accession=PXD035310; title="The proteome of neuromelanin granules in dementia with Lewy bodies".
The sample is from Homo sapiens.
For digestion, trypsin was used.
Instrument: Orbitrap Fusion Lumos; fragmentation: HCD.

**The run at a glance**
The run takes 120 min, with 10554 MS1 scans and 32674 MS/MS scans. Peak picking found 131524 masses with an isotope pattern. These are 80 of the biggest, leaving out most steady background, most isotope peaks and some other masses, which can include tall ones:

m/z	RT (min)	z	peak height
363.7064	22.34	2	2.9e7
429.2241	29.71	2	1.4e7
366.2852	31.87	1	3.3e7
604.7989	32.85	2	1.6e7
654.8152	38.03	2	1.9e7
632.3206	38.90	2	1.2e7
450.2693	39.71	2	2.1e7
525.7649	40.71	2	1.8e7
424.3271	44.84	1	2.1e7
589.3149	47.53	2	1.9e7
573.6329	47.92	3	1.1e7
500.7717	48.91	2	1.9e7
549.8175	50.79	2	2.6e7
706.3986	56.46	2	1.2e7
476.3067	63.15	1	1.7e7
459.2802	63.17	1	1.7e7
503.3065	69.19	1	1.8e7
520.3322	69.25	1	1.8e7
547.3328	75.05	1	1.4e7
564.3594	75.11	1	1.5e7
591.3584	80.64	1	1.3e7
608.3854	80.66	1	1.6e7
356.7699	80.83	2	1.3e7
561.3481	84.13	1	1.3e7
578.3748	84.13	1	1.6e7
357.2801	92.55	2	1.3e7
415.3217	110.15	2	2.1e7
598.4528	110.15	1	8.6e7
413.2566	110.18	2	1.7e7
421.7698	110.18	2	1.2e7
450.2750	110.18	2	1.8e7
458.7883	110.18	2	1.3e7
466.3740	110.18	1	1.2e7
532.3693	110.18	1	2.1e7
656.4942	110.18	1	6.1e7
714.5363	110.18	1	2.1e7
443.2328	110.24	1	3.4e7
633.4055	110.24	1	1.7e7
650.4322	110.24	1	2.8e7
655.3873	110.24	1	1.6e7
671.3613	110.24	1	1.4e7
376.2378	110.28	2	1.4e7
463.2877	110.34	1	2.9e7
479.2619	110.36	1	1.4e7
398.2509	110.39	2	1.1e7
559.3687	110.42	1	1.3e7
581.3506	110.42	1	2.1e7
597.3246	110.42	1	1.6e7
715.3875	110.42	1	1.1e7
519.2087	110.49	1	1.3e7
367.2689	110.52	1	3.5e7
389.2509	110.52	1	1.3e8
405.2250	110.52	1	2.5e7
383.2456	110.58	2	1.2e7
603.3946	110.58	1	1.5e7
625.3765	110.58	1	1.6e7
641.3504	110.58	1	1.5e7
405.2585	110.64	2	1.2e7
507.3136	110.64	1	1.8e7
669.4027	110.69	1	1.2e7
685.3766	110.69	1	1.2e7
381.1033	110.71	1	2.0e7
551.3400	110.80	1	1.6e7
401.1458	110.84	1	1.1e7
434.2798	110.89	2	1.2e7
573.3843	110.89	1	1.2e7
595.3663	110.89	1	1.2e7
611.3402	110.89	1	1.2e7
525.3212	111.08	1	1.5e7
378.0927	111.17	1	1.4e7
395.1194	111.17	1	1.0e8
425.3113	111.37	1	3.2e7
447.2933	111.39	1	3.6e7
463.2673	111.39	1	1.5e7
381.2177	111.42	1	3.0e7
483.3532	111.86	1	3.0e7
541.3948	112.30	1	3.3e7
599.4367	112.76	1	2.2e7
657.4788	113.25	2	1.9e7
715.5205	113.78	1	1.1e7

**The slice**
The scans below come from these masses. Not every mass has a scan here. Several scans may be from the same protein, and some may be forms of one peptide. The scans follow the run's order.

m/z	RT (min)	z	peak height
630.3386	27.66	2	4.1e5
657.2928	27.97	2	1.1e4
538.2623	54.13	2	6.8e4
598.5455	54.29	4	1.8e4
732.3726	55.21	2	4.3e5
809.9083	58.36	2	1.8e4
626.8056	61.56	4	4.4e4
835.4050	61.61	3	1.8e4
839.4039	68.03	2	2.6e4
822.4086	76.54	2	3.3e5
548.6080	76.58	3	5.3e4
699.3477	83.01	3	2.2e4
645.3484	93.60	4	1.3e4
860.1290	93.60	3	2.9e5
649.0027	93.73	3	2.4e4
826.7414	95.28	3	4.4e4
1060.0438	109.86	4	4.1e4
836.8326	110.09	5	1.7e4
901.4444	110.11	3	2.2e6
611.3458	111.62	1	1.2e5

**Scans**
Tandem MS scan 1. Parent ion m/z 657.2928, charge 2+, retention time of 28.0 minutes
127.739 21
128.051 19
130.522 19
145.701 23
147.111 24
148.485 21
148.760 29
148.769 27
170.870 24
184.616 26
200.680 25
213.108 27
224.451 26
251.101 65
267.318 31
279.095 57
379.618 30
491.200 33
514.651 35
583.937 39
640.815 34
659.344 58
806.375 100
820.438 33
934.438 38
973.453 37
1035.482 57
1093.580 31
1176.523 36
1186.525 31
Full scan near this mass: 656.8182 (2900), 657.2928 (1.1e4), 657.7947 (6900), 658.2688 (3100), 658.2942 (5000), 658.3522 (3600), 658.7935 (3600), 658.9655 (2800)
Possible identities:
1. DYTQM(+15.99)NELQR - 0.90
Ions assigned:
a2: 251.101
b2: 279.095
y5: 659.344
y6: 806.375
y7: 934.438
y8: 1035.482

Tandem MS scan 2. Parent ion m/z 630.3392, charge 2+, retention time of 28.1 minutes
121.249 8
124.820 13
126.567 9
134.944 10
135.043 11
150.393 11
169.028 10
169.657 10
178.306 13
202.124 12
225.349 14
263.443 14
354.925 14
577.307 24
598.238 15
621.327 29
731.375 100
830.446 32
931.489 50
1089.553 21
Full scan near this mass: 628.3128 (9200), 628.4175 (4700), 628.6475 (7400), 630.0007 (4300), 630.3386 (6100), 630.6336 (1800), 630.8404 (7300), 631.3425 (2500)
Possible identities:
1. GLSATVTGGQK(+27.99)GR - 0.35
Ions assigned:
precursor-H2O²⁺: 621.327
y7: 731.375
y8: 830.446
y9: 931.489
y11: 1089.553

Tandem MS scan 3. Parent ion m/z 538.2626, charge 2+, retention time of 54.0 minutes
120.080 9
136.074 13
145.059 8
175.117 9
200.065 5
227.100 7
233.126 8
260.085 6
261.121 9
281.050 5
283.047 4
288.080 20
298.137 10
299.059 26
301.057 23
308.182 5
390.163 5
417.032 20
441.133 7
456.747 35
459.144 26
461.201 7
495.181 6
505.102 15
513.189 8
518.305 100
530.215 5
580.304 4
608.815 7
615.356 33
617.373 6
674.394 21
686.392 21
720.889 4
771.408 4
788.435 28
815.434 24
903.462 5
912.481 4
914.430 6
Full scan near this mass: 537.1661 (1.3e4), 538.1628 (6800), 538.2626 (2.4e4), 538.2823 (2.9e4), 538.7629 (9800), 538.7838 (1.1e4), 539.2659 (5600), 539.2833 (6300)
Possible identities:
1. (+57.02)-DDNGVPFVR - 0.85
Ions assigned:
imm(F): 120.080
a1: 145.059
y1: 175.117
a2: 260.085
b2: 288.080
b4-H2O: 441.133
b4: 459.144
y4: 518.305
y5: 617.373
y6: 674.394
y7-NH3: 771.408
y7: 788.435
y8: 903.462

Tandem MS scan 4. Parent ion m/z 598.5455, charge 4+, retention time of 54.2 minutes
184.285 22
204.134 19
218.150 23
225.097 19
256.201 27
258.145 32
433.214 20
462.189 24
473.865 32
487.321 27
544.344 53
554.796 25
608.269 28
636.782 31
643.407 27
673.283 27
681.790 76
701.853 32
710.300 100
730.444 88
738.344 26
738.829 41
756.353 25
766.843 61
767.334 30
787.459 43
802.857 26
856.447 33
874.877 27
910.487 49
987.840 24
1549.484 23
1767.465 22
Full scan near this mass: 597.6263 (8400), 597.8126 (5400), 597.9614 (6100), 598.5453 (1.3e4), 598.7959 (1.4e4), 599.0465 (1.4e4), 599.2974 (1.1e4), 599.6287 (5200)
Possible identities:
1. TREGNDLYH(+57.02)EM(+15.99)IESGVINLK - 0.25
2. TREGNDLYHE(+57.02)M(+15.99)IESGVINLK - 0.05
The doubt is over which residue is modified.
Ions assigned for the leading candidate:
b11³⁺: 473.865
y4: 487.321
b10²⁺: 636.782
y6: 643.407
b6: 673.283
b11²⁺: 710.300
y7: 730.444
b12²⁺: 766.843
b14²⁺: 874.877

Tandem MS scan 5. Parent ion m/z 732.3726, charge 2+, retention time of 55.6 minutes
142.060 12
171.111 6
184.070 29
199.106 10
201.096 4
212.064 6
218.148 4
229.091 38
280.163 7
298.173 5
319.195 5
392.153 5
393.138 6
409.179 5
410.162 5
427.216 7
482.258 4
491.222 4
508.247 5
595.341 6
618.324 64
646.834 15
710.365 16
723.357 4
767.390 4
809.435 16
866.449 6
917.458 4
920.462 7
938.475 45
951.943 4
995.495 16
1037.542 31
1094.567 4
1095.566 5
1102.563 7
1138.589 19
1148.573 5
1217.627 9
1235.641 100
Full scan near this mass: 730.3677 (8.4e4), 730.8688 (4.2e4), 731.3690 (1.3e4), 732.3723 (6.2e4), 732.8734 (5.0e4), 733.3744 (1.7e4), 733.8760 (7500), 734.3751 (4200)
Possible identities: unassigned

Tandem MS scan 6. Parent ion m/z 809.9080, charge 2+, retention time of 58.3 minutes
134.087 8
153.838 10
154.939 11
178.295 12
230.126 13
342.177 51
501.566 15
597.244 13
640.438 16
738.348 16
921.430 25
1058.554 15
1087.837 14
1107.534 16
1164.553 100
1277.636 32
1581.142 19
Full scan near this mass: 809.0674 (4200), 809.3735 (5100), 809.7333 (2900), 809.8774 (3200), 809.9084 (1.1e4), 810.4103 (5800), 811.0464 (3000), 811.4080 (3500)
Possible identities:
1. VNQIGSVTEAIQ(+0.98)AC(+57.02)K - 0.80
Ions assigned:
b3: 342.177
y8: 921.430
y10: 1107.534
y11: 1164.553
y12: 1277.636

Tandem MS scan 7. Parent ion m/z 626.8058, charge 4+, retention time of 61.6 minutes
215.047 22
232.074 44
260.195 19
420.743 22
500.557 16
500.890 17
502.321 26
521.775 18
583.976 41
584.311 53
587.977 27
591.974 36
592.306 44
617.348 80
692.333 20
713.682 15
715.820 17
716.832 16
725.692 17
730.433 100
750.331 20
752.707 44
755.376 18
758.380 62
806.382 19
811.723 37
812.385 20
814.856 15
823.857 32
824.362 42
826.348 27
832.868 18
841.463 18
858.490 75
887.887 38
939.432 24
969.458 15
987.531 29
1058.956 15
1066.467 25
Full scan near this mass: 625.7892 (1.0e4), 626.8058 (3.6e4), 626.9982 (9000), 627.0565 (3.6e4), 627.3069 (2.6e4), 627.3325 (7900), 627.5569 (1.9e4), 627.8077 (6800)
Possible identities:
1. AC(+57.02)VVHGSDLKDM(+15.99)TSEQLDEILK - 0.99
Ions assigned:
b2: 232.074
y2: 260.195
y7-H2O²⁺: 420.743
y4: 502.321
y5: 617.348
y18³⁺: 692.333
b13²⁺: 715.820
y6: 730.433
b14-H2O²⁺: 750.331
y20³⁺: 758.380
y21³⁺: 811.723
b15-H2O²⁺: 814.856
b15²⁺: 823.857
b15²⁺ isotope: 824.362
b8: 826.348
y7-NH3: 841.463
y7: 858.490
b16²⁺: 887.887
b9: 939.432
y8: 987.531
b19²⁺: 1066.467

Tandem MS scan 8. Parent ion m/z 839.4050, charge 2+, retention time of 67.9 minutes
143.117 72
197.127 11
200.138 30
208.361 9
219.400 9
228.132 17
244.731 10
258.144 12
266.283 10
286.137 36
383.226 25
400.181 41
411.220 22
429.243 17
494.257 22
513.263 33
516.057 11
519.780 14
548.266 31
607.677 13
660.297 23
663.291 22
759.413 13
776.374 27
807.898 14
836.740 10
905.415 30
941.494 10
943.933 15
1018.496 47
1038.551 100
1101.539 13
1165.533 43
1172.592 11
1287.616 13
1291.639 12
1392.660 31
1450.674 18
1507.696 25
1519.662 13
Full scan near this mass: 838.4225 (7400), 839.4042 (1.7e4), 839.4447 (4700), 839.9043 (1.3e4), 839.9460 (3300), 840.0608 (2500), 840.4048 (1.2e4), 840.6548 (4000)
Possible identities:
1. (+57.02)-LDNLM(+15.99)LELDGTENK - 0.85
Ions assigned:
a1: 143.117
int NL-CO: 200.138
int NL: 228.132
a2: 258.144
b2: 286.137
b3: 400.181
b4: 513.263
y5: 548.266
b5: 660.297
y6: 663.291
y7: 776.374
y8: 905.415
y9: 1018.496
y10-CH4SO: 1101.539
y10: 1165.533
y12: 1392.660
y13: 1507.696

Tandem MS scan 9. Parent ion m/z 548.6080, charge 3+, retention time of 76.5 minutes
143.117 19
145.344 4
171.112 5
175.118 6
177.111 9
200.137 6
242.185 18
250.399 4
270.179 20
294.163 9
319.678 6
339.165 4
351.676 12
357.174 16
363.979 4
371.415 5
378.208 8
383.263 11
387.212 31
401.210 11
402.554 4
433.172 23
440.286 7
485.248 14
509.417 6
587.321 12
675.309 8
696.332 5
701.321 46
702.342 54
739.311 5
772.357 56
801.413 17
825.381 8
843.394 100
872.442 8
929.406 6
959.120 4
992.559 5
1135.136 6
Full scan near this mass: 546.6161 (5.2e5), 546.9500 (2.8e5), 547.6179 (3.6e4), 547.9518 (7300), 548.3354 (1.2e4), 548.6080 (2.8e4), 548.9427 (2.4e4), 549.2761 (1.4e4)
Possible identities:
1. (+57.02)-IVIGM(+15.99)DVAASEFYR - 0.85
Ions assigned:
a1: 143.117
b1: 171.112
y1: 175.118
a2: 242.185
b2: 270.179
int DVAA: 357.174
b3: 383.263
int IGM(+15.99)D: 433.172
b4: 440.286
y3: 485.248
b5: 587.321
y5: 701.321
b6: 702.342
y6: 772.357
b7: 801.413
y7-H2O: 825.381
y7: 843.394
b8: 872.442

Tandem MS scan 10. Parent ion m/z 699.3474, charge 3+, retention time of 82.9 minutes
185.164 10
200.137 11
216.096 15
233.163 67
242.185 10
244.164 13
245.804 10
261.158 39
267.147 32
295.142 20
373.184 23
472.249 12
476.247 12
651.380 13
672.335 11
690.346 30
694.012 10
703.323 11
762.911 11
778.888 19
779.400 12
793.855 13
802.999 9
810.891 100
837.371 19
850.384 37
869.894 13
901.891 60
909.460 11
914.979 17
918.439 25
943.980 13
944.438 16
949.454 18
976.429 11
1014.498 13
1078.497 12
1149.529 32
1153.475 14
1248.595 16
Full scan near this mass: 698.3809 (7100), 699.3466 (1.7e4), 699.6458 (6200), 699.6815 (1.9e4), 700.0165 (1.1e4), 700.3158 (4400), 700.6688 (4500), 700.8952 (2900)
Possible identities:
1. FLSQPFQVAEVFTGH(+57.02)M(+15.99)GK - 0.40
Ions assigned:
int SQ: 216.096
a2: 233.163
b2: 261.158
int QPF: 373.184
b4: 476.247
int PFQVAE: 672.335
y6: 703.323
y14-CH4SO²⁺: 778.888
y14²⁺: 810.891
y7: 850.384
y16²⁺: 918.439
y8: 949.454
y9-CH4SO: 1014.498
y9: 1078.497
y10: 1149.529
y11: 1248.595

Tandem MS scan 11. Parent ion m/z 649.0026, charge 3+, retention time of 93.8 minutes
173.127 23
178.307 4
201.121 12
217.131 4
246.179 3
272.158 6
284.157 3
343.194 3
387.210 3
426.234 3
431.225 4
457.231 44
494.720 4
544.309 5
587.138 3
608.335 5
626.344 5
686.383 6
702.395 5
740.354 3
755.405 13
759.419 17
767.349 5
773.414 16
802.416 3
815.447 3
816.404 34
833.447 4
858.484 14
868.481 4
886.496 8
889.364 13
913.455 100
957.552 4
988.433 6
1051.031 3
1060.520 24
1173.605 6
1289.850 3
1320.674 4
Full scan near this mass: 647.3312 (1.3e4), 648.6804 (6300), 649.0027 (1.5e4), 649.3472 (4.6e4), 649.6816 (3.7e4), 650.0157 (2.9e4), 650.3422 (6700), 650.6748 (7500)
Possible identities:
1. (+57.02)-M(+15.99)QINAEEVVVGDLVEVK - 0.40
Ions assigned:
y2: 246.179
y6: 702.395
y7: 759.419
y8: 858.484
b7: 889.364
y9: 957.552
b8: 988.433

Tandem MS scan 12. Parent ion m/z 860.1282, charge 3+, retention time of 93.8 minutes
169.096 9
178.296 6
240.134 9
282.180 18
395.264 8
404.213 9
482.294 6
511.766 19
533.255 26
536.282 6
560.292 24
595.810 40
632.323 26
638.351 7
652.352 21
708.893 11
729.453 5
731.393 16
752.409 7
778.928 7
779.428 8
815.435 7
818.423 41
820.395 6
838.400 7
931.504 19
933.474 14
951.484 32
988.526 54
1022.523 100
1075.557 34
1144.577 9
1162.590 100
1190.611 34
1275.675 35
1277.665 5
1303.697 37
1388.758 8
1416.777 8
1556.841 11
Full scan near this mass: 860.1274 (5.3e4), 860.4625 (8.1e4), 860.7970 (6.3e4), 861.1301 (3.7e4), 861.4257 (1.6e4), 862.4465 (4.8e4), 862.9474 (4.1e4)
Possible identities:
1. AVDHINSTIAPALISSGLSVVEQEK - 0.99
Ions assigned:
int AP: 169.096
int APA: 240.134
int IAP: 282.180
int PALI: 395.264
y3: 404.213
int PALIS: 482.294
b10²⁺: 511.766
y4: 533.255
b5: 536.282
b11²⁺: 560.292
b12²⁺: 595.810
y5: 632.323
b13²⁺: 652.352
b14²⁺: 708.893
y6: 731.393
b15²⁺: 752.409
y15²⁺: 778.928
y15²⁺ isotope: 779.428
b17-H2O²⁺: 815.435
y7: 818.423
b8-H2O: 820.395
b8: 838.400
y8: 931.504
b9-H2O: 933.474
b9: 951.484
y9: 988.526
b10: 1022.523
y10: 1075.557
y11-H2O: 1144.577
y11: 1162.590
b12: 1190.611
y12: 1275.675
b13: 1303.697
y13: 1388.758
b14: 1416.777
y15: 1556.841

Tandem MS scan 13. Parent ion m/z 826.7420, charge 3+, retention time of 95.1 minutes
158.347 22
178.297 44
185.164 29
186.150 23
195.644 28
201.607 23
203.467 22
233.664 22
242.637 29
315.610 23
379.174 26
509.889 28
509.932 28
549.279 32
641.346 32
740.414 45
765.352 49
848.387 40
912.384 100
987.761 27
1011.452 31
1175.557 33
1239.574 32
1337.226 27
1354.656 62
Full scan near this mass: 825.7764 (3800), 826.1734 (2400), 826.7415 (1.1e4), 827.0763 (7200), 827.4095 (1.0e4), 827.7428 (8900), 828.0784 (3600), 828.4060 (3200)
Possible identities:
1. LVEEGIVSPSDLDLVM(+15.99)SEGLGM(+15.99)R - 0.90
Ions assigned:
a2: 185.164
y3: 379.174
y5: 549.279
b6: 641.346
b7: 740.414
y7: 765.352
y8-CH4SO: 848.387
y8: 912.384
y9: 1011.452
y11: 1239.574
b13: 1354.656

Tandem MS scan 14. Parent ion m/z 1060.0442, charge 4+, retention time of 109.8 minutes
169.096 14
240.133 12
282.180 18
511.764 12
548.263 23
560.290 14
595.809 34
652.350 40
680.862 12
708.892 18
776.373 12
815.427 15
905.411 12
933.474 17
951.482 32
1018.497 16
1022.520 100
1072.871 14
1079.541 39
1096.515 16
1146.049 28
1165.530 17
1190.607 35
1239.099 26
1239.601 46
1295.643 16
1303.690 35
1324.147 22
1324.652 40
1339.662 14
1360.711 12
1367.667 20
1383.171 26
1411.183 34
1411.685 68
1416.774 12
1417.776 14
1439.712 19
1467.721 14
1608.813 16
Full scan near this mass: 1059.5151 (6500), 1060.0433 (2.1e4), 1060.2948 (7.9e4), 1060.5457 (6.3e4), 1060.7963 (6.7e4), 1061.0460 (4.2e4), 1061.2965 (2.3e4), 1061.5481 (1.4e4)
Possible identities:
1. AVDHINSTIAPALISSGLSVVEQEK(+57.02)LDNLM(+15.99)LELDGTENK - 0.10
2. AVDHINSTIAPALISSGLSVVEQEKLD(+57.02)NLM(+15.99)LELDGTENK - 0.10
3. AVDHINSTIAPALISSGLSVVE(+57.02)QEKLDNLM(+15.99)LELDGTENK - 0.10
4. AVDHINSTIAPALISSGLSVVEQE(+57.02)KLDNLM(+15.99)LELDGTENK - 0.10
The doubt is over which residue is modified.
Ions assigned for the leading candidate:
int AP: 169.096
int APA: 240.133
int IAP: 282.180
b10²⁺: 511.764
y5: 548.263
b11²⁺: 560.290
b12²⁺: 595.809
b13²⁺: 652.350
b14²⁺: 708.892
y7: 776.373
b17-H2O²⁺: 815.427
y8: 905.411
b9-H2O: 933.474
b9: 951.482
y9: 1018.497
b10: 1022.520
y18²⁺: 1096.515
y19²⁺: 1146.049
y10: 1165.530
b12: 1190.607
y21²⁺: 1239.099
y21²⁺ isotope: 1239.601
y22²⁺: 1295.643
b13: 1303.690
y23²⁺: 1324.147
y23²⁺ isotope: 1324.652
y24²⁺: 1367.667
y25²⁺: 1411.183
y25²⁺ isotope: 1411.685
b14: 1416.774
b14 isotope: 1417.776
y26²⁺: 1467.721

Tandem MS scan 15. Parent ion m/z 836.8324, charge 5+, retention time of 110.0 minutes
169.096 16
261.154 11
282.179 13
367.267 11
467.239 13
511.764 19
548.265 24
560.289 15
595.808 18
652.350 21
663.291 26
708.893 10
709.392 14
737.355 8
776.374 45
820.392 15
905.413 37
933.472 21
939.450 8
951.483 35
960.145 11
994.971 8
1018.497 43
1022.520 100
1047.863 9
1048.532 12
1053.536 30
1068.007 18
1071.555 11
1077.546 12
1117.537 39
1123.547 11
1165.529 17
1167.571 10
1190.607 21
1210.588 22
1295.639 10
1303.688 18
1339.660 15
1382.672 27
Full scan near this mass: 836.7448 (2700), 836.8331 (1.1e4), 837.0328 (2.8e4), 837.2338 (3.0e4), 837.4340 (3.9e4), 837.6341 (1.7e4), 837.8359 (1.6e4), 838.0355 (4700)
Relative to scan 8, this peptide measures about 2502.33 Da heavier. The peaks in common include scan 8's y5, y6, y7, y8, y9 and y10.
Possible identities:
1. AVDHINSTIAPALISSGLSVVEQEKLDNLM(+15.99)LELDGTENK - 0.99
Ions assigned:
int AP: 169.096
y2: 261.154
int IAP: 282.179
b9-H2O²⁺: 467.239
b10²⁺: 511.764
y5: 548.265
b11²⁺: 560.289
b12²⁺: 595.808
b13²⁺: 652.350
y6: 663.291
b14²⁺: 708.893
b14²⁺ isotope: 709.392
b7: 737.355
y7: 776.374
b8-H2O: 820.392
y8: 905.413
b9-H2O: 933.472
y16²⁺: 939.450
b9: 951.483
y17-NH3²⁺: 994.971
y9: 1018.497
b10: 1022.520
y29³⁺: 1053.536
y18²⁺: 1068.007
y19²⁺: 1117.537
y10: 1165.529
b12: 1190.607
y21²⁺: 1210.588
y23²⁺: 1295.639
b13: 1303.688
y25²⁺: 1382.672

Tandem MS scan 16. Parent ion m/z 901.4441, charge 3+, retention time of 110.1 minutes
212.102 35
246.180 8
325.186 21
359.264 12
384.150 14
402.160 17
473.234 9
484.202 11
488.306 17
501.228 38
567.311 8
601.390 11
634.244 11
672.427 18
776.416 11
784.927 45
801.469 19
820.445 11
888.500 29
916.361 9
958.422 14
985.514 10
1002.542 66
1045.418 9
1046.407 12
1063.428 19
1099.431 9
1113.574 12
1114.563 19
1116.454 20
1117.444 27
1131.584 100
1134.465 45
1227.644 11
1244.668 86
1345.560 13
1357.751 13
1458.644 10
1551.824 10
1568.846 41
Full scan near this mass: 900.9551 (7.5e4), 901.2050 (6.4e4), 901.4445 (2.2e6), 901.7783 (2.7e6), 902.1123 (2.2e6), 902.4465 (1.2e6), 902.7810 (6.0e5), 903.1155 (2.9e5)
Possible identities:
1. DATNVGDEGGFAPNILENSEALELVK - 0.99
Ions assigned:
int PN: 212.102
y2: 246.180
int PNI: 325.186
y3: 359.264
b4-H2O: 384.150
b4: 402.160
a5: 473.234
b5-NH3: 484.202
y4: 488.306
b5: 501.228
int PNILE: 567.311
y5: 601.390
y6: 672.427
y14-NH3²⁺: 776.416
y14²⁺: 784.927
y7: 801.469
y15²⁺: 820.445
y8: 888.500
b10: 916.361
y9-NH3: 985.514
y9: 1002.542
b11-H2O: 1045.418
b11-NH3: 1046.407
b11: 1063.428
y10-H2O: 1113.574
y10-NH3: 1114.563
b12-H2O: 1116.454
b12-NH3: 1117.444
y10: 1131.584
b12: 1134.465
y11-NH3: 1227.644
y11: 1244.668
b14: 1345.560
y12: 1357.751
b15: 1458.644
y14-NH3: 1551.824
y14: 1568.846

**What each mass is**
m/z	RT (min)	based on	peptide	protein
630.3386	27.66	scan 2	GLSATVTGGQK(+27.99)GR (only a guess)	PLP1, if the peptide is right
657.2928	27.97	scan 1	DYTQM(+15.99)NELQR	GPX1
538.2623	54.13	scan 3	(+57.02)-DDNGVPFVR	ALDOC
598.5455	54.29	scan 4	TREGNDLYH(+57.02)EM(+15.99)IESGVINLK (only a guess)	ATP5F1B, if the peptide is right
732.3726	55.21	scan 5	unknown	-
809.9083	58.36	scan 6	VNQIGSVTEAIQ(+0.98)AC(+57.02)K (uncertain)	ENO2, if the peptide is right
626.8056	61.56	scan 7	AC(+57.02)VVHGSDLKDM(+15.99)TSEQLDEILK	ATP1A2
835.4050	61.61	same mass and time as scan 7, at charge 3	AC(+57.02)VVHGSDLKDM(+15.99)TSEQLDEILK	ATP1A2
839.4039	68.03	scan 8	(+57.02)-LDNLM(+15.99)LELDGTENK	ENO2
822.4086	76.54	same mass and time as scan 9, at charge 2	(+57.02)-IVIGM(+15.99)DVAASEFYR	ENO2
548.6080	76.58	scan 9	(+57.02)-IVIGM(+15.99)DVAASEFYR	ENO2
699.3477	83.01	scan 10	FLSQPFQVAEVFTGH(+57.02)M(+15.99)GK (only a guess)	ATP5F1B, if the peptide is right
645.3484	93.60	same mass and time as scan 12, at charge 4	AVDHINSTIAPALISSGLSVVEQEK	ENO2
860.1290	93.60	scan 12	AVDHINSTIAPALISSGLSVVEQEK	ENO2
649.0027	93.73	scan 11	(+57.02)-M(+15.99)QINAEEVVVGDLVEVK (only a guess)	ATP1A2, if the peptide is right
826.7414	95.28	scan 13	LVEEGIVSPSDLDLVM(+15.99)SEGLGM(+15.99)R	CRYL1
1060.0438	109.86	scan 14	AVDHINSTIAPALISSGLSVVEQEK(+57.02)LDNLM(+15.99)LELDGTENK (only a guess)	ENO2, if the peptide is right
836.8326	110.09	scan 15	AVDHINSTIAPALISSGLSVVEQEKLDNLM(+15.99)LELDGTENK	ENO2
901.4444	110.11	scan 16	DATNVGDEGGFAPNILENSEALELVK	ENO2
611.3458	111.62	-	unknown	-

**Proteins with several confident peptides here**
- Scans 8, 9, 12, 15 and 16: 5 peptides of Gamma-enolase (ENO2, P09104). These scans cover residues 65-103, 203-228 and 240-253 of its 434 residues. Scans 6 and 14 may belong here too.